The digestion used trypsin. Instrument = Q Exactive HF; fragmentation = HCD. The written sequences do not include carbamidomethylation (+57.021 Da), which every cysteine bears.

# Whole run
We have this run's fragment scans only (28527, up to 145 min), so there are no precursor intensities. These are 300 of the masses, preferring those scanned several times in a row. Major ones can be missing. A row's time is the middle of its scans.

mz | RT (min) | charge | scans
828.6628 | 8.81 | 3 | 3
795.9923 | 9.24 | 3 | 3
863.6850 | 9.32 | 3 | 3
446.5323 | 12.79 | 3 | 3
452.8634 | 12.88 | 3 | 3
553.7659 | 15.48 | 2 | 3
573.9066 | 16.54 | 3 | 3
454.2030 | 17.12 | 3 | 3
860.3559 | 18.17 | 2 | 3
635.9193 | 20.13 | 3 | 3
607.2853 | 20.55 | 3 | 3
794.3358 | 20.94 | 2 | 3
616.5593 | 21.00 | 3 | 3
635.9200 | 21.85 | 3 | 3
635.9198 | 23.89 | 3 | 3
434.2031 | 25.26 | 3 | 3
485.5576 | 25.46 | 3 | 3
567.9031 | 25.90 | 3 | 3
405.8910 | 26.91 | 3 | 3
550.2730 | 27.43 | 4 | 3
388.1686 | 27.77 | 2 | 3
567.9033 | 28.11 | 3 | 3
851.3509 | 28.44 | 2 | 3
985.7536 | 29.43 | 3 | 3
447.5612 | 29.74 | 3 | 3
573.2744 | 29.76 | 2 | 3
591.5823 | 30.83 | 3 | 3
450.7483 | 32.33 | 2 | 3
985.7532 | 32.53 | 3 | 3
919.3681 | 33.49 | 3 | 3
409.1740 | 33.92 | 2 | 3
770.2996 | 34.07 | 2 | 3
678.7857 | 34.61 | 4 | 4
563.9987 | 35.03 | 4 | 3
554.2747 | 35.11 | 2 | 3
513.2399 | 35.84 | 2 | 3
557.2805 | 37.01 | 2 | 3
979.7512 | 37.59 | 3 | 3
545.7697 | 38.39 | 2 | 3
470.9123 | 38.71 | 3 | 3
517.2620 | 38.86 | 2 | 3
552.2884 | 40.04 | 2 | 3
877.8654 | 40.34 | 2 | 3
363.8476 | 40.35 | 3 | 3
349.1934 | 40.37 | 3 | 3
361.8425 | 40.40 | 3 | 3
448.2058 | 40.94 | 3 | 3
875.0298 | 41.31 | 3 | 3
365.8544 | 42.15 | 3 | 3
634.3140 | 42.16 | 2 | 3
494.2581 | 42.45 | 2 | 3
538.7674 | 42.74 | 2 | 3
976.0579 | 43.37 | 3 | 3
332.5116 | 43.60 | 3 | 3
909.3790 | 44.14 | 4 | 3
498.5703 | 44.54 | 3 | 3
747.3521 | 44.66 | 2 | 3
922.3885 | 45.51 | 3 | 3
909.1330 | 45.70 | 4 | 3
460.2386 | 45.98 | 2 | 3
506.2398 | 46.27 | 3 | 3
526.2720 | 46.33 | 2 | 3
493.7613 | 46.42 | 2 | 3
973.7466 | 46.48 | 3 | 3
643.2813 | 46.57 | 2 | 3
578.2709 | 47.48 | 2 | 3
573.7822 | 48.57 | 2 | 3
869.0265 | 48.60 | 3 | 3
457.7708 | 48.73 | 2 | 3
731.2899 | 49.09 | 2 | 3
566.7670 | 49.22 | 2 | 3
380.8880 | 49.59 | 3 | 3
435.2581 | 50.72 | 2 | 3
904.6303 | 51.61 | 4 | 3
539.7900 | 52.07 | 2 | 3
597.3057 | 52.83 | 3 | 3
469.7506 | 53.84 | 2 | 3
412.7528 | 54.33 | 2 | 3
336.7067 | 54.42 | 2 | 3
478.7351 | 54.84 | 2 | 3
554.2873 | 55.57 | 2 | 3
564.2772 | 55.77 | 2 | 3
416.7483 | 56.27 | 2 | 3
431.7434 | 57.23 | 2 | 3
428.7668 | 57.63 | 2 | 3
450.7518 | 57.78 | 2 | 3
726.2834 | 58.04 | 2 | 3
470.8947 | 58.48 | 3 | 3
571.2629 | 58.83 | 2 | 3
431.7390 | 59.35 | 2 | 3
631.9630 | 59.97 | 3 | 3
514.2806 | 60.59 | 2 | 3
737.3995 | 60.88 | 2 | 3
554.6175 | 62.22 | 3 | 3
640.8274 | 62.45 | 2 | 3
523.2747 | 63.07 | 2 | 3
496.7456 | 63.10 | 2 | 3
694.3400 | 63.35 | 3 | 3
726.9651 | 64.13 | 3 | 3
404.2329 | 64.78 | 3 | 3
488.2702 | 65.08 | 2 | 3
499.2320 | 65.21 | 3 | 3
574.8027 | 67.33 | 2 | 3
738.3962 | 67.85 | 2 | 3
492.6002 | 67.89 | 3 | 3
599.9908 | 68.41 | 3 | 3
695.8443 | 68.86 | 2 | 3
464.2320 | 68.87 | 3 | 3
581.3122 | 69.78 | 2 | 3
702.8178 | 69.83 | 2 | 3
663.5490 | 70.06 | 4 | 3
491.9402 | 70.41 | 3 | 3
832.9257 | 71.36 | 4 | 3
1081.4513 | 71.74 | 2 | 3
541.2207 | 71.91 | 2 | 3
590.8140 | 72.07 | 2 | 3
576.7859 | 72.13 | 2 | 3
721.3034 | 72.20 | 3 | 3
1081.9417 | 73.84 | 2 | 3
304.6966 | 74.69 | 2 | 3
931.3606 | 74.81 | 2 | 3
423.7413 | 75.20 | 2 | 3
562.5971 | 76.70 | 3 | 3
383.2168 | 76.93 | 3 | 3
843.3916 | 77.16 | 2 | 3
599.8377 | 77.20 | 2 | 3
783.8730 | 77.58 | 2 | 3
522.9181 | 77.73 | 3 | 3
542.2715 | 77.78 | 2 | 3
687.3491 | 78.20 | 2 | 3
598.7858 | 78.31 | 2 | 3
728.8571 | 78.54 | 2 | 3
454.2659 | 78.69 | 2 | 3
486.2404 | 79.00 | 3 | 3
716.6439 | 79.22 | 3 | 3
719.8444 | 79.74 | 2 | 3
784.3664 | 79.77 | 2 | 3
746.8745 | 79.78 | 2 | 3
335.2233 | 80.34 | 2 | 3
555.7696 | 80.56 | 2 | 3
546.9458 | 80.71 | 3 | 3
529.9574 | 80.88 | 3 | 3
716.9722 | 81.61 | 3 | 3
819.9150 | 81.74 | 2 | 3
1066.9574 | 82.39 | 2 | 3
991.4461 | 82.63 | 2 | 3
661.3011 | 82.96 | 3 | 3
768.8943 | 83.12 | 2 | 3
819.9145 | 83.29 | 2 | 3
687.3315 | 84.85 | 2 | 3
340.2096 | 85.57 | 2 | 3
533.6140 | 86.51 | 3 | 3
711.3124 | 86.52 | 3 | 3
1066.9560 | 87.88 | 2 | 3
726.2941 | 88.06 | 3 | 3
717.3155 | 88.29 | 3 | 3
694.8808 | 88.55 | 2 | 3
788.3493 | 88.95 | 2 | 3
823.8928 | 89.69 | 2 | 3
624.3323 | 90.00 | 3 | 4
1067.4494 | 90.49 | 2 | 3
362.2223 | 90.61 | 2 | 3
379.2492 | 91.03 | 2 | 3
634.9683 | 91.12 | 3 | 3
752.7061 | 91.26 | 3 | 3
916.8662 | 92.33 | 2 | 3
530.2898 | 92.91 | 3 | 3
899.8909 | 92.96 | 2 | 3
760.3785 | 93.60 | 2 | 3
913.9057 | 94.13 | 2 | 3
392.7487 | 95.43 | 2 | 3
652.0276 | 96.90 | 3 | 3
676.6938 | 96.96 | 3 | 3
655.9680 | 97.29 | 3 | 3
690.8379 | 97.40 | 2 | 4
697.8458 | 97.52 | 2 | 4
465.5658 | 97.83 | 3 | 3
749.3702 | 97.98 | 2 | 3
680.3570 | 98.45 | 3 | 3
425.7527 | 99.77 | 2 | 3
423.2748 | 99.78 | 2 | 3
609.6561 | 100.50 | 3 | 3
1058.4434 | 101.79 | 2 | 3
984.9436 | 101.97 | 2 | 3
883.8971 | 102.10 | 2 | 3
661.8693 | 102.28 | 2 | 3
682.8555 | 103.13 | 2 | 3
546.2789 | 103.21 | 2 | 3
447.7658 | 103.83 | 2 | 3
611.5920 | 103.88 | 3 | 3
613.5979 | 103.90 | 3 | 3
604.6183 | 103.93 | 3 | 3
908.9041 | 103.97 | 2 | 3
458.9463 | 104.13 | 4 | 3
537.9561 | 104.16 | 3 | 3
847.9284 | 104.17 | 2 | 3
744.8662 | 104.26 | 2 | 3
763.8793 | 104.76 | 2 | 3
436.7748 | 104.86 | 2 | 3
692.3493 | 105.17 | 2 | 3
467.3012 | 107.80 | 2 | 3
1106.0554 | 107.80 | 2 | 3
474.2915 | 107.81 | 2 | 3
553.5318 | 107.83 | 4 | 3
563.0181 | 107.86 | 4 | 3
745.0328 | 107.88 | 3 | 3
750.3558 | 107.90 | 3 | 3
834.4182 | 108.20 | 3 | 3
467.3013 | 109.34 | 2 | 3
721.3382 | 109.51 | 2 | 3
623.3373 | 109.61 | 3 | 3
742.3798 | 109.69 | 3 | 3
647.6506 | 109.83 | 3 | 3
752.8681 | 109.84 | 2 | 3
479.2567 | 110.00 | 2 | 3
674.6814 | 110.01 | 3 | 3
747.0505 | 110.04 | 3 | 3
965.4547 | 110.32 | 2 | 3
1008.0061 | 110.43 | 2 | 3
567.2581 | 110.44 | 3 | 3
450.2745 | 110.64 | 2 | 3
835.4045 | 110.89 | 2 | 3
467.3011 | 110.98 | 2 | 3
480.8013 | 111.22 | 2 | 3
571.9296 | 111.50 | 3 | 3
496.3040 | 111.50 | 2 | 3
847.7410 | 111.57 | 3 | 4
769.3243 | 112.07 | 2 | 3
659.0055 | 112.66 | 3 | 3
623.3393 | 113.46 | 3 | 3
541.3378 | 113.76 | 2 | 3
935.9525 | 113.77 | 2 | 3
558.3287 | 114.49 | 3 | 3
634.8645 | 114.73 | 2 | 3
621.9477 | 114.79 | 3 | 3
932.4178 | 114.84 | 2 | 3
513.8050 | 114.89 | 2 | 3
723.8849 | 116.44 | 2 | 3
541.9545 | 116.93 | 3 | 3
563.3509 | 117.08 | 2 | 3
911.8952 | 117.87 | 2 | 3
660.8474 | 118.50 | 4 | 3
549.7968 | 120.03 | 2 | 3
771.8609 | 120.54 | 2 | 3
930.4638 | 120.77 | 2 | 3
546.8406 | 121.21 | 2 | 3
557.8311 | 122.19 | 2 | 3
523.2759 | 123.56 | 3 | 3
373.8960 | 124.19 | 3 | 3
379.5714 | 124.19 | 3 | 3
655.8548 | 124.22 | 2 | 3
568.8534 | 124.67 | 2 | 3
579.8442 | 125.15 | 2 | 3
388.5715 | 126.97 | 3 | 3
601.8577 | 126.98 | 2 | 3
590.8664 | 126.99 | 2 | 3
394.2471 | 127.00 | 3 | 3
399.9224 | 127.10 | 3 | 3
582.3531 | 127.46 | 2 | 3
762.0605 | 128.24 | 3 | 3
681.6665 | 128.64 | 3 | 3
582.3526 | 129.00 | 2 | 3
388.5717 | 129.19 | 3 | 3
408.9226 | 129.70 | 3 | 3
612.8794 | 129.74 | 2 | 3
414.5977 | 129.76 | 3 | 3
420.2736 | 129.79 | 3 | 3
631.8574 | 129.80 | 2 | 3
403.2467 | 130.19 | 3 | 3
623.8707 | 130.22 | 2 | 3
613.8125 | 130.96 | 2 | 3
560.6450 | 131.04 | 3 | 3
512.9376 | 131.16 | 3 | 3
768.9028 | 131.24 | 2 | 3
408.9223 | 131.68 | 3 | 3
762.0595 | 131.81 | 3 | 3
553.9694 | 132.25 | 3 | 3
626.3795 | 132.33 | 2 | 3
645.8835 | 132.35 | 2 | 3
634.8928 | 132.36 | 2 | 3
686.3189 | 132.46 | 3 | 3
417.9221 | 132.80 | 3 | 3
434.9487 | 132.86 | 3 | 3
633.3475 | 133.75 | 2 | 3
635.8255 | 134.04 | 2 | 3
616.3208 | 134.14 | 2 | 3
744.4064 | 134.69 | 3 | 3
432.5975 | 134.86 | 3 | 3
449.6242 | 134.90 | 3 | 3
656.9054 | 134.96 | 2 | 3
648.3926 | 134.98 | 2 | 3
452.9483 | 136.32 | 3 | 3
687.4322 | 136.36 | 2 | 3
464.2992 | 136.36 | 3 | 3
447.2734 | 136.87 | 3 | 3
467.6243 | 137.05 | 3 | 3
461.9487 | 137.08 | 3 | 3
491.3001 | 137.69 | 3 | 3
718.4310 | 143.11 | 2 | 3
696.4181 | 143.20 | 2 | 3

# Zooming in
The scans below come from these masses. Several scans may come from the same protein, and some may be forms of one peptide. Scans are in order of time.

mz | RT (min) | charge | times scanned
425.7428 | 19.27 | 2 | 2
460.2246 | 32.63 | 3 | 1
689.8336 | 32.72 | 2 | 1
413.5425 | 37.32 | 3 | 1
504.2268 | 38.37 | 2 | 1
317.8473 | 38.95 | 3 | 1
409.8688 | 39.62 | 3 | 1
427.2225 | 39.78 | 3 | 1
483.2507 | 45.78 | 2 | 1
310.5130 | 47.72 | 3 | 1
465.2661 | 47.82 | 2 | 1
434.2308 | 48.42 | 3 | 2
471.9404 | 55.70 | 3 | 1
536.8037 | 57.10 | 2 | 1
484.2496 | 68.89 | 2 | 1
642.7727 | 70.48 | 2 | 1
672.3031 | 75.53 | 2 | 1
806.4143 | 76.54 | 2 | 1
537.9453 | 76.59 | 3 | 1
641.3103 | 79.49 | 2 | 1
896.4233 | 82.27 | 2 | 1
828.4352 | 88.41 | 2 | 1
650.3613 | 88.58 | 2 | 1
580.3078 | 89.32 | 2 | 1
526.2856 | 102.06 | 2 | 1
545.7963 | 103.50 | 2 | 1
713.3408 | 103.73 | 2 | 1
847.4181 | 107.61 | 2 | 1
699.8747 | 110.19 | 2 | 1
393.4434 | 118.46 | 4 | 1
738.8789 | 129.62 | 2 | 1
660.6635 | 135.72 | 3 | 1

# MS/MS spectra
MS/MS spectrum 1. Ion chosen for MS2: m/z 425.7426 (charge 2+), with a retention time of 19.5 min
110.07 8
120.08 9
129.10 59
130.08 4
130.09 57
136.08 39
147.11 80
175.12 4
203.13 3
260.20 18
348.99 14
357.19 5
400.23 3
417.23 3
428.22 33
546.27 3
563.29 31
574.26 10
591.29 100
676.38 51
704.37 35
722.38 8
Assigned peaks: 147.11 -> y1 +K, 260.20 -> y2 +L, 357.19 -> b3 +RAE, 428.22 -> b4 +A, 591.29 -> b5 +Y, 704.37 -> b6 +L, 129.10 -> y1-H2O, 130.09 -> y1-NH3, 574.26 -> b5-NH3, 400.23 -> a4, 563.29 -> a5, 676.38 -> a6, 417.23 -> parent-NH3^2, 136.08 -> Y immonium
Candidate peptides:
- RAEAYLK [probable, 90%]

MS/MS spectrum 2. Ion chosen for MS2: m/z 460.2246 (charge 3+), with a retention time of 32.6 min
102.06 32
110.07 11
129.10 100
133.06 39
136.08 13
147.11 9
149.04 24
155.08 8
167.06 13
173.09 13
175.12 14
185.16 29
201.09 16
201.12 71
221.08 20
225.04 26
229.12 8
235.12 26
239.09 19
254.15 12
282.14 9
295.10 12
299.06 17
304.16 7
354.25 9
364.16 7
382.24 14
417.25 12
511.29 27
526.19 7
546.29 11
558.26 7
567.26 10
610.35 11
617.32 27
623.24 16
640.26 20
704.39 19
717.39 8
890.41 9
Assigned peaks: 133.06 -> y1 +N, 640.26 -> y6, 229.12 -> b2 +DI, 511.29 -> b5 +KPG, 610.35 -> b6 +V, 526.19 -> y5-NH3, 623.24 -> y6-NH3, 567.26 -> y11-NH3^2, 201.12 -> a2, 254.15 -> internal PGV, 364.16 -> internal EPH, 382.24 -> internal KPGV, 102.06 -> E immonium, 110.07 -> H immonium
Candidate peptides:
- DIKPGVEPHEGSN [probable, 90%]

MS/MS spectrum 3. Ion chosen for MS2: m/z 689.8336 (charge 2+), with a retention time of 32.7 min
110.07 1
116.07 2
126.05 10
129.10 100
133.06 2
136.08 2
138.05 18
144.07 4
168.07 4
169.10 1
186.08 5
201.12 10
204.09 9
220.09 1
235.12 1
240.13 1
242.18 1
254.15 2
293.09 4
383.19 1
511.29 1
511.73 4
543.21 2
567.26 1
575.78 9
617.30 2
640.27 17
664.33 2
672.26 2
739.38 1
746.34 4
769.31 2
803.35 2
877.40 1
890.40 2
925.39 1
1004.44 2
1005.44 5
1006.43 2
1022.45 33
Same neutral mass as scan 2, in a different charge state and at about the same time. The peaks in common include scan 2's b5, y1 and y6.
Assigned peaks: 133.06 -> y1 +N, 220.09 -> y2 +S, 543.21 -> y5 +HEG, 640.27 -> y6 +P, 769.31 -> y7 +E, 925.39 -> y9 +GV, 1022.45 -> y10 +P, 511.73 -> y10^2, 575.78 -> y11^2 +K, 511.29 -> b5, 1004.44 -> y10-H2O, 1005.44 -> y10-NH3, 567.26 -> y11-NH3^2, 201.12 -> a2, 254.15 -> internal PGV, 383.19 -> internal PGVE, 617.30 -> internal PGVEPH, 110.07 -> H immonium
Candidate peptides:
- DIKPGVEPHEGSN [secure, 99%]

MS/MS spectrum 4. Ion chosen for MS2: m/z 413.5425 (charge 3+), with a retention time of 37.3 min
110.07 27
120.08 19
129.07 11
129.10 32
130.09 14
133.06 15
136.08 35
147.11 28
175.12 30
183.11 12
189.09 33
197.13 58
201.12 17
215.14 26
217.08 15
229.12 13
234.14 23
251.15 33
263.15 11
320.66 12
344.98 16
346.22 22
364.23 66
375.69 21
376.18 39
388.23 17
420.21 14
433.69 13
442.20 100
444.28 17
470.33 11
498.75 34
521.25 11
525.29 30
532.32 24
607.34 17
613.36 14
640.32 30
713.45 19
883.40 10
Assigned peaks: 175.12 -> y1 +R, 388.23 -> y3 +NV, 525.29 -> y4 +H, 263.15 -> y4^2, 640.32 -> y5 +D, 320.66 -> y5^2, 883.40 -> y7 +DQ, 442.20 -> y7^2, 498.75 -> y8^2 +I, 375.69 -> y6-H2O^2, 376.18 -> y6-NH3^2, 433.69 -> y7-NH3^2, 215.14 -> a2, 201.12 -> internal ID-CO, 229.12 -> internal ID, 110.07 -> H immonium
Candidate peptides:
- ELIDQDHNVR [secure, 99%]

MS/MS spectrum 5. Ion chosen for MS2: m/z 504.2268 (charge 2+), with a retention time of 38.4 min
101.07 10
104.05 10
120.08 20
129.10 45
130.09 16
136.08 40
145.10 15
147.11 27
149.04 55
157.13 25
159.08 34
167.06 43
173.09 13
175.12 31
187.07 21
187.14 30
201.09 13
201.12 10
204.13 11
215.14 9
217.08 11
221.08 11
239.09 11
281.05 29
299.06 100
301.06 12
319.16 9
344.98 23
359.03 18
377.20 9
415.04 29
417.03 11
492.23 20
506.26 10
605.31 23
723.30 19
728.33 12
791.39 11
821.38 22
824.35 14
Assigned peaks: 175.12 -> y1 +R, 377.20 -> y3 +MA, 492.23 -> y4 +D, 605.31 -> y5 +I, 821.38 -> y7 +SE, 187.07 -> b2 +DA, 159.08 -> a2, 104.05 -> M immonium
Candidate peptides:
- DASEIDMAR [secure, 99%]

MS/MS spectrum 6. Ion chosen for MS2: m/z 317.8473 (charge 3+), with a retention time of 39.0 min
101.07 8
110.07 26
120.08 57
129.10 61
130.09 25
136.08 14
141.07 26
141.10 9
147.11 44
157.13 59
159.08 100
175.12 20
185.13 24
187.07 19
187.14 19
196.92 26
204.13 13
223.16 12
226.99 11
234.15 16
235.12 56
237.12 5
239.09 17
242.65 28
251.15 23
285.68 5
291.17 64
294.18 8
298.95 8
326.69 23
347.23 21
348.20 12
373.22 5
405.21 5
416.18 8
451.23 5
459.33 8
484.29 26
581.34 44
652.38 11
Assigned peaks: 147.11 -> y1 +K, 234.15 -> y2 +S, 347.23 -> y3 +I, 484.29 -> y4 +H, 242.65 -> y4^2, 581.34 -> y5 +P, 291.17 -> y5^2, 652.38 -> y6 +A, 326.69 -> y6^2, 187.07 -> b2 +DA, 129.10 -> y1-H2O, 130.09 -> y1-NH3, 159.08 -> a2, 157.13 -> internal AL-CO, 185.13 -> internal AL, 223.16 -> internal HI-CO, 235.12 -> internal PH, 251.15 -> internal HI, 348.20 -> internal PHI, 110.07 -> H immonium
Candidate peptides:
- DALAPHISK [secure, 99%]

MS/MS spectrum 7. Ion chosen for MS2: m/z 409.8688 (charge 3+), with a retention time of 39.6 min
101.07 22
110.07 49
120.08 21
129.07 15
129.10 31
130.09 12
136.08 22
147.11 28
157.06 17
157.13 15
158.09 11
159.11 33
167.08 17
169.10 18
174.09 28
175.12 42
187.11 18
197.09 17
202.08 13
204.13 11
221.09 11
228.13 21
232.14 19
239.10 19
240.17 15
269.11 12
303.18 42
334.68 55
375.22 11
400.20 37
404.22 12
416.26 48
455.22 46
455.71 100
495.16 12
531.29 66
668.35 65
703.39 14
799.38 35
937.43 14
Assigned peaks: 175.12 -> y1 +R, 232.14 -> y2 +G, 303.18 -> y3 +A, 416.26 -> y4 +L, 531.29 -> y5 +D, 668.35 -> y6 +H, 334.68 -> y6^2, 799.38 -> y7 +M, 400.20 -> y7^2, 202.08 -> b2 +NS, 158.09 -> y1-NH3, 455.22 -> y8-H2O^2, 455.71 -> y8-NH3^2, 174.09 -> a2, 129.07 -> internal AG, 159.11 -> internal SV-CO, 169.10 -> internal SV-H2O, 187.11 -> internal SV, 228.13 -> internal VQ, 269.11 -> internal MH, 101.07 -> Q immonium, 110.07 -> H immonium
Candidate peptides:
- NSVQMHDLAGR [secure, 99%]

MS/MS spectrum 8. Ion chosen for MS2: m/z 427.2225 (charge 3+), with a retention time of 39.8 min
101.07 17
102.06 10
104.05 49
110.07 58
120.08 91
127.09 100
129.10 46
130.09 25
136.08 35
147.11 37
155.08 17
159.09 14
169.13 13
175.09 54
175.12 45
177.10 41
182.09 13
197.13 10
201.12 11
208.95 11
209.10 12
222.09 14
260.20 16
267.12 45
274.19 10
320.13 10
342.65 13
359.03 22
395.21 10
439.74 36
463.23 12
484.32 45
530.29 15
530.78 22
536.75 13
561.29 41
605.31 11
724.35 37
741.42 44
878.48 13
Assigned peaks: 175.12 -> y1 +R, 274.19 -> y2 +V, 484.32 -> y4 +PL, 741.42 -> y7 +GAE, 878.48 -> y8 +H, 439.74 -> y8^2, 530.29 -> y10-H2O^2, 530.78 -> y10-NH3^2, 175.09 -> a2, 101.07 -> Q immonium, 102.06 -> E immonium, 104.05 -> M immonium, 110.07 -> H immonium
Candidate peptides:
- AMQAHGAEPLVR [probable, 90%]

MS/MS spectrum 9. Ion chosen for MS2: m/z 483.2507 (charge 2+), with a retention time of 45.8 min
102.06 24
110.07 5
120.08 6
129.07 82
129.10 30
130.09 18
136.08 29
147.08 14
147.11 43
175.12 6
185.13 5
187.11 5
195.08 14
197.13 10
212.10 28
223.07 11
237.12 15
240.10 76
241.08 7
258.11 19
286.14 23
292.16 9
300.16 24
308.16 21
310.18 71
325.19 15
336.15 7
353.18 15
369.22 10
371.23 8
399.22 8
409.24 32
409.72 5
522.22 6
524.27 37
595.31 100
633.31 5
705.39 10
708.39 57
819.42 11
Assigned peaks: 147.11 -> y1 +K, 310.18 -> y2 +Y, 409.24 -> y3 +V, 524.27 -> y4 +D, 595.31 -> y5 +A, 708.39 -> y6 +I, 258.11 -> b2 +EQ, 129.10 -> y1-H2O, 130.09 -> y1-NH3, 292.16 -> y2-H2O, 819.42 -> y7-NH3, 409.72 -> y7-H2O^2, 240.10 -> b2-H2O, 241.08 -> b2-NH3, 353.18 -> b3-H2O, 102.06 -> a1, 185.13 -> internal IA, 286.14 -> internal ADV, 300.16 -> internal IAD, 399.22 -> internal IADV, 136.08 -> Y immonium
Candidate peptides:
- EQIADVYK [secure, 99%]

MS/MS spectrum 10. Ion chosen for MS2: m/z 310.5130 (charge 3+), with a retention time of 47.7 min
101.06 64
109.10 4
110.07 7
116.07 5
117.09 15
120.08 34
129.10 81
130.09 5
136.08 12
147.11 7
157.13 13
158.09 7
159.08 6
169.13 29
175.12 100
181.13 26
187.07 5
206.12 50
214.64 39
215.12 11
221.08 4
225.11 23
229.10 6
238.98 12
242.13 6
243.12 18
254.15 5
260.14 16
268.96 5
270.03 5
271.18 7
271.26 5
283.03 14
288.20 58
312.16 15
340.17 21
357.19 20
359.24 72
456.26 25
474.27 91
Assigned peaks: 175.12 -> y1 +R, 288.20 -> y2 +I, 359.24 -> y3 +A, 474.27 -> y4 +D, 260.14 -> b2 +KM, 357.19 -> b3 +P, 456.26 -> b4 +V, 158.09 -> y1-NH3, 271.18 -> y2-NH3, 242.13 -> b2-H2O, 243.12 -> b2-NH3, 340.17 -> b3-NH3, 159.08 -> internal DA-CO, 187.07 -> internal DA, 229.10 -> internal MP, 312.16 -> internal PVD
Candidate peptides:
- KMPVDAIR [secure, 99%]

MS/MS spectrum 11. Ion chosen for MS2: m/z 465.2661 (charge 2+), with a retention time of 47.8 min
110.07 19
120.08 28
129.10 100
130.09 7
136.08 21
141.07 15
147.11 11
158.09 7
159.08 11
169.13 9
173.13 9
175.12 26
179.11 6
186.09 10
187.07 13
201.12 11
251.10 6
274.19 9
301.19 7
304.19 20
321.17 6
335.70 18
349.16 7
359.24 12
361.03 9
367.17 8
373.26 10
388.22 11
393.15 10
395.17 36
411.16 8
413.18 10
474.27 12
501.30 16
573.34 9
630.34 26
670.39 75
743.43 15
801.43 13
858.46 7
The same neutral mass as scan 10, in a different charge state and at about the same time. Shared peaks include scan 10's y1, y3 and y4.
Assigned peaks: 175.12 -> y1 +R, 359.24 -> y3 +AI, 474.27 -> y4 +D, 670.39 -> y6 +PV, 335.70 -> y6^2, 801.43 -> y7 +M, 158.09 -> y1-NH3
Candidate peptides:
- KMPVDAIR [secure, 99%]
Apparently also in the isolation window: ADIEISGPK, 2+, precursor 465.25. Ions: 147.11 -> y1, 187.07 -> b2, 301.19 -> y3, 388.22 -> y4, 501.30 -> y5, 630.34 -> y6, 743.43 -> y7, 858.46 -> y8

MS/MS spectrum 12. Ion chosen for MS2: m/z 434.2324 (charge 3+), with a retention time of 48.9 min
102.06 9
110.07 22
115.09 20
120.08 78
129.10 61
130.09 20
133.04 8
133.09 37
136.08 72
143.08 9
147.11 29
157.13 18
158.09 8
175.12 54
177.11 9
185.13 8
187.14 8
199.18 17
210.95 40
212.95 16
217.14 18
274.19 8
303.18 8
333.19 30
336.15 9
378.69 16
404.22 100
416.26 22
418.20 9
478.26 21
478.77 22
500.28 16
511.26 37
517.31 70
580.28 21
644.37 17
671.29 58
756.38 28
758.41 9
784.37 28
Assigned peaks: 175.12 -> y1 +R, 333.19 -> y3 +TG, 404.22 -> y4 +A, 517.31 -> y5 +I, 143.08 -> b2 +AA, 511.26 -> b5 +RPD, 671.29 -> b6 +C, 336.15 -> b6^2, 784.37 -> b7 +I, 158.09 -> y1-NH3, 500.28 -> y5-NH3, 115.09 -> a2, 756.38 -> a7, 157.13 -> internal IA-CO, 185.13 -> internal IA, 133.04 -> C(cam) immonium
Candidate peptides:
- AARPDCIIATGR [secure, 99%]

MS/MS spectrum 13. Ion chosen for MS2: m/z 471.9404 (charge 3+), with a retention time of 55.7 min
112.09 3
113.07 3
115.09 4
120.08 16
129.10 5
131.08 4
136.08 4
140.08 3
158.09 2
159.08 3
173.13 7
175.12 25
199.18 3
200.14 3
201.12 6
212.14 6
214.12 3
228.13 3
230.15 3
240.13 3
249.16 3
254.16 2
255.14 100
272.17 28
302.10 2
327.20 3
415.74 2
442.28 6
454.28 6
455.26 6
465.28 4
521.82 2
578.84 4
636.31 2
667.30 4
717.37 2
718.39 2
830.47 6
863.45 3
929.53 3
Assigned peaks: 175.12 -> y1 +R, 830.47 -> y7, 415.74 -> y7^2, 929.53 -> y8 +V, 465.28 -> y8^2, 521.82 -> y9^2 +L, 578.84 -> y10^2 +N, 159.08 -> b2 +GT, 158.09 -> y1-NH3, 454.28 -> y4-H2O, 455.26 -> y4-NH3, 228.13 -> y4-NH3^2, 240.13 -> b3-H2O, 131.08 -> a2, 230.15 -> a3, 112.09 -> R-NH3 immonium
Candidate peptides:
- GTVNLVTEKPVTR [secure, 99%]

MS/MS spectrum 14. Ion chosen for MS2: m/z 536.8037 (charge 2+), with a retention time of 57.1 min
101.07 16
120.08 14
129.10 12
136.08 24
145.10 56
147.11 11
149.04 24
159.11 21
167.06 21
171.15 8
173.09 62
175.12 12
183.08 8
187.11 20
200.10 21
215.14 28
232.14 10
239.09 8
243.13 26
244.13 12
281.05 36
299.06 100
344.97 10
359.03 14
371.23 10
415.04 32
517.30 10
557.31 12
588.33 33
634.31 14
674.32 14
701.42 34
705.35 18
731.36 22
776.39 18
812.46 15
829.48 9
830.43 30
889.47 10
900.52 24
Assigned peaks: -
Candidate peptides: no confident match

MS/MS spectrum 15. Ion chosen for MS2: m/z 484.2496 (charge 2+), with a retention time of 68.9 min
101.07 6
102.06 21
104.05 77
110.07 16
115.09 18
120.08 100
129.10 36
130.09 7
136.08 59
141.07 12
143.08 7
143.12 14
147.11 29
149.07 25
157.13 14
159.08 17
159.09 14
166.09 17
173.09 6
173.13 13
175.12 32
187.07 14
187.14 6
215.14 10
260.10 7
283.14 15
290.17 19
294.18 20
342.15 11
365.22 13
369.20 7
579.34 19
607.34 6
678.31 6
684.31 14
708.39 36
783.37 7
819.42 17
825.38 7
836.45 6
Assigned peaks: 147.11 -> y1 +K, 294.18 -> y2 +F, 365.22 -> y3 +A, 607.34 -> y5 +LE, 708.39 -> y6 +T, 836.45 -> y7 +Q, 260.10 -> b2 +MQ, 129.10 -> y1-H2O, 130.09 -> y1-NH3, 819.42 -> y7-NH3, 187.14 -> internal TL-CO, 215.14 -> internal TL, 101.07 -> Q immonium, 102.06 -> E immonium, 104.05 -> M immonium, 120.08 -> F immonium
Candidate peptides:
- MQTLEAFK [secure, 99%]

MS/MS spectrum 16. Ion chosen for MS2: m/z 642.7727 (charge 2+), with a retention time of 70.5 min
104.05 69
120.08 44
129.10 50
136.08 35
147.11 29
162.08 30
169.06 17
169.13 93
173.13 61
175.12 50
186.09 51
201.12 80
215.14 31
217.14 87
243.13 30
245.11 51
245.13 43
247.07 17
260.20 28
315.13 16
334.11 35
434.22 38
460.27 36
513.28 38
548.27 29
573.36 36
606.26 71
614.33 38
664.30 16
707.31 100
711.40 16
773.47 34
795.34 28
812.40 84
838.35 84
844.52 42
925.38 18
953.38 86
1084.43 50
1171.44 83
Assigned peaks: 175.12 -> y1 +R, 434.22 -> y3 +MQ, 606.26 -> y5 +GD, 707.31 -> y6 +T, 838.35 -> y7 +M, 953.38 -> y8 +D, 1084.43 -> y9 +M, 1171.44 -> y10 +S, 201.12 -> b2 +IS, 173.13 -> a2, 247.07 -> internal MD, 334.11 -> internal SMD, 104.05 -> M immonium
Candidate peptides:
- ISMDMTGDMQR [secure, 99%]

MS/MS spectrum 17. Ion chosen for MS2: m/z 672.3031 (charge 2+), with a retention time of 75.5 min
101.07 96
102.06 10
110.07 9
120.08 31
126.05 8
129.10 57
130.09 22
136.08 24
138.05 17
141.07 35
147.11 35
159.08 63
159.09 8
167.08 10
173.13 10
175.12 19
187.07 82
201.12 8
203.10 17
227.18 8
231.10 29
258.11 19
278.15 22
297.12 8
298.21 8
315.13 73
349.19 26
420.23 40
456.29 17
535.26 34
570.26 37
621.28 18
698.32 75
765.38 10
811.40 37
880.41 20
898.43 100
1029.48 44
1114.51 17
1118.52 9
Assigned peaks: 147.11 -> y1 +K, 278.15 -> y2 +M, 349.19 -> y3 +A, 420.23 -> y4 +A, 535.26 -> y5 +D, 698.32 -> y6 +Y, 811.40 -> y7 +I, 898.43 -> y8 +S, 1029.48 -> y9 +M, 187.07 -> b2 +GE, 315.13 -> b3 +Q, 129.10 -> y1-H2O, 130.09 -> y1-NH3, 570.26 -> y10-H2O^2, 297.12 -> b3-H2O, 159.08 -> a2, 173.13 -> internal SI-CO, 201.12 -> internal SI, 258.11 -> internal EQ, 101.07 -> Q immonium, 102.06 -> E immonium, 136.08 -> Y immonium
Candidate peptides:
- GEQMSIYDAAMK [secure, 99%]

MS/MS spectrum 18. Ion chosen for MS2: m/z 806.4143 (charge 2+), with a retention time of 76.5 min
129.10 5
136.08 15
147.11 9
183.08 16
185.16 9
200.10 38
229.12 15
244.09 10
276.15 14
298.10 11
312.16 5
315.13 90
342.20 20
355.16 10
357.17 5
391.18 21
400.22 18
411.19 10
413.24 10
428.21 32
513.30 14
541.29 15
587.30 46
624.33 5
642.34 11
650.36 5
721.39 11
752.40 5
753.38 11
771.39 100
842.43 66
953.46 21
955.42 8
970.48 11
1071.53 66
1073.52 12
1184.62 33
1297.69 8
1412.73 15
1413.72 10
Assigned peaks: 147.11 -> y1 +K, 276.15 -> y2 +E, 391.18 -> y3 +D, 587.30 -> y5 +PV, 771.39 -> y7 +PS, 842.43 -> y8 +A, 970.48 -> y9 +Q, 1071.53 -> y10 +T, 1184.62 -> y11 +L, 1297.69 -> y12 +L, 1412.73 -> y13 +D, 200.10 -> b2 +AQ, 315.13 -> b3 +D, 428.21 -> b4 +L, 541.29 -> b5 +L, 642.34 -> b6 +T, 129.10 -> y1-H2O, 953.46 -> y9-NH3, 183.08 -> b2-NH3, 298.10 -> b3-NH3, 411.19 -> b4-NH3, 624.33 -> b6-H2O, 752.40 -> b7-H2O, 753.38 -> b7-NH3, 400.22 -> a4, 513.30 -> a5, 229.12 -> internal DL, 244.09 -> internal QD, 312.16 -> internal PVD, 342.20 -> internal DLL
Candidate peptides:
- AQDLLTQAPSPVDEK [secure, 99%]

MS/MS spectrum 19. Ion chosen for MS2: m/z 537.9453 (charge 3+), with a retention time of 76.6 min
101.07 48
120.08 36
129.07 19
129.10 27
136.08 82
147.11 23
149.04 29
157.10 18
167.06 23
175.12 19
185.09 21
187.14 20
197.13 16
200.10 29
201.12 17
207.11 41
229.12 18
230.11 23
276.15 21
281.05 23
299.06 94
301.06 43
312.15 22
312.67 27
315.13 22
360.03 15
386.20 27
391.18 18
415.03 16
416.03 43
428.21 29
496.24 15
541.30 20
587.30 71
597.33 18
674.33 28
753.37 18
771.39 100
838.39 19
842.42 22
The same neutral mass as scan 18, at another charge and at about the same time. The peaks in common include scan 18's b4, b5, y1, y2, y3, y5, y7 and y8.
Assigned peaks: 147.11 -> y1 +K, 276.15 -> y2 +E, 391.18 -> y3 +D, 587.30 -> y5 +PV, 674.33 -> y6 +S, 771.39 -> y7 +P, 386.20 -> y7^2, 842.42 -> y8 +A, 200.10 -> b2 +AQ, 315.13 -> b3 +D, 428.21 -> b4 +L, 541.30 -> b5 +L, 129.10 -> y1-H2O, 753.37 -> b7-NH3, 312.15 -> internal PVD, 496.24 -> internal PSPVD, 101.07 -> Q immonium
Candidate peptides:
- AQDLLTQAPSPVDEK [secure, 99%]

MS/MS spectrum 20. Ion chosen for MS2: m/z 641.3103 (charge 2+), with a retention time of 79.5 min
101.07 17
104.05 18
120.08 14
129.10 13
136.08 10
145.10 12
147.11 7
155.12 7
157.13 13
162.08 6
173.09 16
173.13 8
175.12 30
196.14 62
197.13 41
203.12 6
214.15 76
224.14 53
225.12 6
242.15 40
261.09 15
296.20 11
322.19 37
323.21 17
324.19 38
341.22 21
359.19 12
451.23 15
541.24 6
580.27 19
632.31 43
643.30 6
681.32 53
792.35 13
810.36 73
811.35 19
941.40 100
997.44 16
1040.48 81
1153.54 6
Assigned peaks: 175.12 -> y1 +R, 322.19 -> y2 +F, 451.23 -> y3 +E, 580.27 -> y4 +E, 681.32 -> y5 +T, 810.36 -> y6 +E, 941.40 -> y7 +M, 1040.48 -> y8 +V, 1153.54 -> y9 +L, 242.15 -> b2 +QL, 341.22 -> b3 +V, 792.35 -> y6-H2O, 224.14 -> b2-H2O, 225.12 -> b2-NH3, 323.21 -> b3-H2O, 324.19 -> b3-NH3, 101.07 -> a1, 214.15 -> a2, 632.31 -> parent-H2O^2, 261.09 -> internal ME, 104.05 -> M immonium, 120.08 -> F immonium
Candidate peptides:
- QLVMETEEFR [secure, 99%]

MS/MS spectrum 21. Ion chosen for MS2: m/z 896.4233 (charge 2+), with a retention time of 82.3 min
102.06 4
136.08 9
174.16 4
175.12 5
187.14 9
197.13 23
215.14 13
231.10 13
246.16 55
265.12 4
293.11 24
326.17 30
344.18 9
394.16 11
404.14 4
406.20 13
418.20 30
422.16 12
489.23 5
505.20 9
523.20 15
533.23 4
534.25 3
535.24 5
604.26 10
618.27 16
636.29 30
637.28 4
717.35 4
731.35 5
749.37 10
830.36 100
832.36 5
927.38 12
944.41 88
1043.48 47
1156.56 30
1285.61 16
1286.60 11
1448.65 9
Assigned peaks: -
Candidate peptides: no reliable match

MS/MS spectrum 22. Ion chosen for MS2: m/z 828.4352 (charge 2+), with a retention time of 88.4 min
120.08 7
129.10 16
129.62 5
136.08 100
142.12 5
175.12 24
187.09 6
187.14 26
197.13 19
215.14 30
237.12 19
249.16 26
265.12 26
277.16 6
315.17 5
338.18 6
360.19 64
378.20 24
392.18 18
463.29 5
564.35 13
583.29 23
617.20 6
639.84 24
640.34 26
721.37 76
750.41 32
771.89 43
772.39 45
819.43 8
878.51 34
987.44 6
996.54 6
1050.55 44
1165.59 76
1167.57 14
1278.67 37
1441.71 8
Assigned peaks: 175.12 -> y1 +R, 338.18 -> y2 +Y, 564.35 -> y4 +LL, 750.41 -> y6 +GE, 878.51 -> y7 +K, 1050.55 -> y9 +GD, 1165.59 -> y10 +D, 583.29 -> y10^2, 1278.67 -> y11 +I, 639.84 -> y11^2, 1441.71 -> y12 +Y, 721.37 -> y12^2, 771.89 -> y13^2 +T, 215.14 -> b2 +IT, 378.20 -> b3 +Y, 197.13 -> b2-H2O, 360.19 -> b3-H2O, 187.14 -> a2, 819.43 -> parent-H2O^2, 237.12 -> internal TY-CO, 249.16 -> internal YI-CO, 265.12 -> internal TY, 277.16 -> internal YI, 392.18 -> internal YID, 136.08 -> Y immonium, 640.34 -> y11^2 M+1, 772.39 -> y13^2 M+1
Candidate peptides:
- ITYIDGDKGELLYR [secure, 99%]

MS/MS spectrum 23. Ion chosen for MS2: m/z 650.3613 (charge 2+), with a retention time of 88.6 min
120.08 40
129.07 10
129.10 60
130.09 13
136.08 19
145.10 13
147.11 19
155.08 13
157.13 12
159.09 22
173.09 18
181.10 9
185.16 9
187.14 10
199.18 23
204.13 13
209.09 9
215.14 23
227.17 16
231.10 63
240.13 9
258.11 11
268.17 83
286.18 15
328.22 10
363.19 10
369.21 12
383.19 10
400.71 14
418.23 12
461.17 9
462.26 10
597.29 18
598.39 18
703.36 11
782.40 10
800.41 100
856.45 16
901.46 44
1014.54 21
Assigned peaks: 147.11 -> y1 +K, 204.13 -> y2 +G, 418.23 -> y4 +VD, 703.36 -> y7 +GLD, 800.41 -> y8 +P, 400.71 -> y8^2, 901.46 -> y9 +T, 1014.54 -> y10 +I, 173.09 -> b2 +AT, 286.18 -> b3 +I, 129.10 -> y1-H2O, 130.09 -> y1-NH3, 782.40 -> y8-H2O, 155.08 -> b2-H2O, 268.17 -> b3-H2O, 145.10 -> a2, 187.14 -> internal TI-CO, 199.18 -> internal II-CO, 215.14 -> internal TI, 227.17 -> internal II, 328.22 -> internal TII, 369.21 -> internal ITPG, 383.19 -> internal PGLD, 597.29 -> internal PGLDVD
Candidate peptides:
- ATIITPGLDVDGK [secure, 99%]

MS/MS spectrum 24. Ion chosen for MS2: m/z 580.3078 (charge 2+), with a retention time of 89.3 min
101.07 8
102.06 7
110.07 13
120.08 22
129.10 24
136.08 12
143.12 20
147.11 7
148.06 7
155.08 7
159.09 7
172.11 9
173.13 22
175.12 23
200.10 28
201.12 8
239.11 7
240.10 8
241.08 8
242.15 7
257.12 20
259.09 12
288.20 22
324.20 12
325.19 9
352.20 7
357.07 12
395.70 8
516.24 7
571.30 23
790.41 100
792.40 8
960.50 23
Assigned peaks: 175.12 -> y1 +R, 288.20 -> y2 +I, 790.41 -> y6, 395.70 -> y6^2, 960.50 -> y8 +GI, 200.10 -> b2 +QA, 257.12 -> b3 +G, 239.11 -> b3-H2O, 240.10 -> b3-NH3, 352.20 -> b4-H2O, 101.07 -> a1, 172.11 -> a2, 571.30 -> parent-H2O^2, 241.08 -> internal EE-H2O, 242.15 -> internal AGI, 259.09 -> internal EE, 102.06 -> E immonium, 120.08 -> F immonium
Candidate peptides:
- QAGIPFEEIR [secure, 98%]

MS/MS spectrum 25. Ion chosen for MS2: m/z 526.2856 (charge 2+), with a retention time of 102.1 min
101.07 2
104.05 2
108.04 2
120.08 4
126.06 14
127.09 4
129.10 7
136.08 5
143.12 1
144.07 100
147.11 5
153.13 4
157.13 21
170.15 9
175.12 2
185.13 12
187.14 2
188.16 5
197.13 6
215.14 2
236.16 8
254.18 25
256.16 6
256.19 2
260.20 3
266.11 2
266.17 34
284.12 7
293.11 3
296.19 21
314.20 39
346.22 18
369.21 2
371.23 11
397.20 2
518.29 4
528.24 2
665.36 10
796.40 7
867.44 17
Assigned peaks: 175.12 -> y1 +R, 518.29 -> y4 +ETL, 665.36 -> y5 +F, 796.40 -> y6 +M, 867.44 -> y7 +A, 185.13 -> b2 +AL, 256.16 -> b3 +A, 157.13 -> a2, 104.05 -> M immonium, 120.08 -> F immonium
Candidate peptides:
- ALAMFETLR [secure, 99%]

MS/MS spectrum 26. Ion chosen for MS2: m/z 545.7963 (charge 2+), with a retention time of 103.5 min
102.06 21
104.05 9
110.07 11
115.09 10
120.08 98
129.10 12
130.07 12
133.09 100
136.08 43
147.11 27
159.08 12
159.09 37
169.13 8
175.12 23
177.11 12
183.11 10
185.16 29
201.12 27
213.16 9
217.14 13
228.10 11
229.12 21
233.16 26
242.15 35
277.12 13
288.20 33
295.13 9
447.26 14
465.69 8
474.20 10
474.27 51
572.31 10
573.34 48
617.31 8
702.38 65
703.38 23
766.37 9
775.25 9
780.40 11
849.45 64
Assigned peaks: 175.12 -> y1 +R, 288.20 -> y2 +I, 474.27 -> y4 +GE, 573.34 -> y5 +V, 702.38 -> y6 +E, 849.45 -> y7 +F, 242.15 -> b3 +AGL, 201.12 -> internal EV-CO, 229.12 -> internal EV, 277.12 -> internal FE, 102.06 -> E immonium, 120.08 -> F immonium
Candidate peptides:
- AGLFEVGEIR [secure, 99%]

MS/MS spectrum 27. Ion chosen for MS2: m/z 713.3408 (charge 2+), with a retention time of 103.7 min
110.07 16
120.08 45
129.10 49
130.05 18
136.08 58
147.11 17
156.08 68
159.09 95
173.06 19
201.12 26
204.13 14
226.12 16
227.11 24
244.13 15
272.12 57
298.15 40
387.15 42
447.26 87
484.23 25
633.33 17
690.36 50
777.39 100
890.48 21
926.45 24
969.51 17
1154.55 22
Assigned peaks: 156.08 -> y1 +H, 227.11 -> y2 +A, 298.15 -> y3 +A, 484.23 -> y4 +W, 926.45 -> y8, 1154.55 -> y10 +DL, 173.06 -> b2 +DG, 272.12 -> b3 +V, 387.15 -> b4 +D, 244.13 -> a3, 201.12 -> internal SI, 110.07 -> H immonium, 159.09 -> W immonium
Candidate peptides:
- DGVDLNSIQWAAH [secure, 99%]

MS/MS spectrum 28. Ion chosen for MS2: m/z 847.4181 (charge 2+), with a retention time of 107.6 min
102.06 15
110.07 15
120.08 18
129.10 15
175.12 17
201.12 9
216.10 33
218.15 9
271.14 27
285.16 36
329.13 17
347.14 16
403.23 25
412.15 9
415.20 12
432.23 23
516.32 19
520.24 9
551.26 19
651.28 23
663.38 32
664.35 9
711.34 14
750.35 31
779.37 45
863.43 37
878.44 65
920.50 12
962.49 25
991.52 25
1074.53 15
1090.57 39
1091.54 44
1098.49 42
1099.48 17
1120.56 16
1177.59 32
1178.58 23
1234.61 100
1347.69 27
Assigned peaks: 175.12 -> y1 +R, 520.24 -> y4 +DET, 651.28 -> y5 +M, 750.35 -> y6 +V, 863.43 -> y7 +I, 962.49 -> y8 +V, 1090.57 -> y10 +GA, 1177.59 -> y11 +S, 1234.61 -> y12 +G, 1347.69 -> y13 +L, 216.10 -> b3 +AGS, 347.14 -> b4 +M, 329.13 -> b4-H2O, 102.06 -> E immonium
Candidate peptides:
- AGSMLGSGAVIVMDETR [secure, 99%]

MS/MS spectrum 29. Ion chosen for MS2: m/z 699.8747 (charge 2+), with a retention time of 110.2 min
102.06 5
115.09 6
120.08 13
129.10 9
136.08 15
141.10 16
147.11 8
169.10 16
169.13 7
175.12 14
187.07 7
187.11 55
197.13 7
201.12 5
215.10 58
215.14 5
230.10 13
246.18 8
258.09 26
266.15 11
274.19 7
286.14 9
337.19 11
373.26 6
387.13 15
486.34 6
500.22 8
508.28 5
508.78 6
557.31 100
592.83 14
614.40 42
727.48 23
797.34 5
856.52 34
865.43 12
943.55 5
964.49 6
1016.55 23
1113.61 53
Assigned peaks: 175.12 -> y1 +R, 274.19 -> y2 +V, 373.26 -> y3 +V, 486.34 -> y4 +L, 614.40 -> y6 +GA, 727.48 -> y7 +L, 856.52 -> y8 +E, 1016.55 -> y9 +C, 508.78 -> y9^2, 1113.61 -> y10 +P, 557.31 -> y10^2, 592.83 -> y11^2 +A, 215.10 -> b2 +DV, 286.14 -> b3 +A, 187.11 -> a2, 141.10 -> internal AP-CO, 169.10 -> internal AP, 230.10 -> internal PC-CO, 258.09 -> internal PC, 387.13 -> internal PCE, 102.06 -> E immonium
Candidate peptides:
- DVAPCELGALVVR [secure, 99%]

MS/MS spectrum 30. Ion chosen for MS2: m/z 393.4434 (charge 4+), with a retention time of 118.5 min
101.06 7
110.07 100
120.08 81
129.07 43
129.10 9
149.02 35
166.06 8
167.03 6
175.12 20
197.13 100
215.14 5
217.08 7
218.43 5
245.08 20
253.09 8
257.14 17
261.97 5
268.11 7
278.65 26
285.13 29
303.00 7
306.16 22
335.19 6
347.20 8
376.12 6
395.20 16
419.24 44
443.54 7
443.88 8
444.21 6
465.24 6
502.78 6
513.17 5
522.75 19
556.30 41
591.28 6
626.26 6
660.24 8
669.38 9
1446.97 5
Assigned peaks: 175.12 -> y1 +R, 306.16 -> y2 +M, 419.24 -> y3 +L, 556.30 -> y4 +H, 278.65 -> y4^2, 669.38 -> y5 +L, 335.19 -> y5^2, 465.24 -> y7^2 +EM, 522.75 -> y8^2 +D, 591.28 -> y9^2 +H, 443.54 -> y10^3 +F, 215.14 -> a2, 217.08 -> internal DE-CO, 245.08 -> internal DE, 253.09 -> internal HD, 257.14 -> internal FH-CO, 285.13 -> internal FH, 376.12 -> internal DEM, 513.17 -> internal HDEM, 110.07 -> H immonium, 120.08 -> F immonium, 443.88 -> y10^3 M+1
Candidate peptides:
- EIFHDEMLHLMR [secure, 99%]

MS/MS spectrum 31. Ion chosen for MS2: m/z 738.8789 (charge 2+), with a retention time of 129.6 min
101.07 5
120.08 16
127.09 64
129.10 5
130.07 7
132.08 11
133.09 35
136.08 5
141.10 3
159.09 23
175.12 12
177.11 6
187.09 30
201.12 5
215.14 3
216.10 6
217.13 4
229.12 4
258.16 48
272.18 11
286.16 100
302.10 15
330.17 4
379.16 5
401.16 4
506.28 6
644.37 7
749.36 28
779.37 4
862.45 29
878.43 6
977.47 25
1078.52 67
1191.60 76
Assigned peaks: 175.12 -> y1 +R, 506.28 -> y4 +SML, 749.36 -> y6 +NE, 862.45 -> y7 +I, 977.47 -> y8 +D, 1078.52 -> y9 +T, 1191.60 -> y10 +L, 286.16 -> b2 +VW, 258.16 -> a2, 201.12 -> internal DI-CO, 215.14 -> internal LT, 229.12 -> internal DI, 159.09 -> W immonium
Candidate peptides:
- VWLTDINESMLR [secure, 99%]

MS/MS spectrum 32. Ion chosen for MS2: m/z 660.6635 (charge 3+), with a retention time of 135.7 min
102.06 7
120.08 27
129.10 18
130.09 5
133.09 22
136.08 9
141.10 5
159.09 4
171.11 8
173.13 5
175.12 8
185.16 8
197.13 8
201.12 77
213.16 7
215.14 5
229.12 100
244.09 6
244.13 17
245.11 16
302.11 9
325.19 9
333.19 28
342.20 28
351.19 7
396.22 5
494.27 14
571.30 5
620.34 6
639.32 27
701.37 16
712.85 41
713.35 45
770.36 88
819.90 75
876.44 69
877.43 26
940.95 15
Assigned peaks: 175.12 -> y1 +R, 333.19 -> y3 +AS, 701.37 -> y6 +RPD, 351.19 -> y6^2, 639.32 -> y11^2, 712.85 -> y12^2 +F, 770.36 -> y13^2 +D, 819.90 -> y14^2 +V, 876.44 -> y15^2 +L, 940.95 -> y16^2 +E, 229.12 -> b2 +VE, 342.20 -> b3 +L, 201.12 -> a2, 185.16 -> internal LV-CO, 213.16 -> internal LV, 102.06 -> E immonium, 120.08 -> F immonium, 713.35 -> y12^2 M+1
Candidate peptides:
- VELVDFSQVFDRPDASR [secure, 99%]

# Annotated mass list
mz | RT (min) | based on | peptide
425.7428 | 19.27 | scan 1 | RAEAYLK
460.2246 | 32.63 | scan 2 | DIKPGVEPHEGSN
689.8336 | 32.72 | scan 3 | DIKPGVEPHEGSN
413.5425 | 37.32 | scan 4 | ELIDQDHNVR
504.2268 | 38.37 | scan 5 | DASEIDMAR
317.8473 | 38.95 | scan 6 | DALAPHISK
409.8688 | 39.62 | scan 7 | NSVQMHDLAGR
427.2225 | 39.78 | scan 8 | AMQAHGAEPLVR
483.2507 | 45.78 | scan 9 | EQIADVYK
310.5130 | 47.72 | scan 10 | KMPVDAIR
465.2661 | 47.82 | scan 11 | KMPVDAIR
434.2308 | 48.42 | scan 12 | AARPDCIIATGR
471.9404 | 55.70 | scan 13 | GTVNLVTEKPVTR
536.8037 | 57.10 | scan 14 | unlabelled
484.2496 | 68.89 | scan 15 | MQTLEAFK
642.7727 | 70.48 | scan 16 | ISMDMTGDMQR
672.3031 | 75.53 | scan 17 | GEQMSIYDAAMK
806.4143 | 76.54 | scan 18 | AQDLLTQAPSPVDEK
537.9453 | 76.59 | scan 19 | AQDLLTQAPSPVDEK
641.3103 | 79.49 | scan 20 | QLVMETEEFR
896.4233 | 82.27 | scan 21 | unlabelled
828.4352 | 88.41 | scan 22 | ITYIDGDKGELLYR
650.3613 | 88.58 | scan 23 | ATIITPGLDVDGK
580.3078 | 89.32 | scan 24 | QAGIPFEEIR
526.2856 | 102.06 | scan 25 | ALAMFETLR
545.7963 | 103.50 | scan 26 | AGLFEVGEIR
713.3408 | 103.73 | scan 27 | DGVDLNSIQWAAH
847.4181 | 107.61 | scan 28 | AGSMLGSGAVIVMDETR
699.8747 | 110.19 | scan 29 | DVAPCELGALVVR
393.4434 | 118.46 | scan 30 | EIFHDEMLHLMR
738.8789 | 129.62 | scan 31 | VWLTDINESMLR
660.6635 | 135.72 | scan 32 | VELVDFSQVFDRPDASR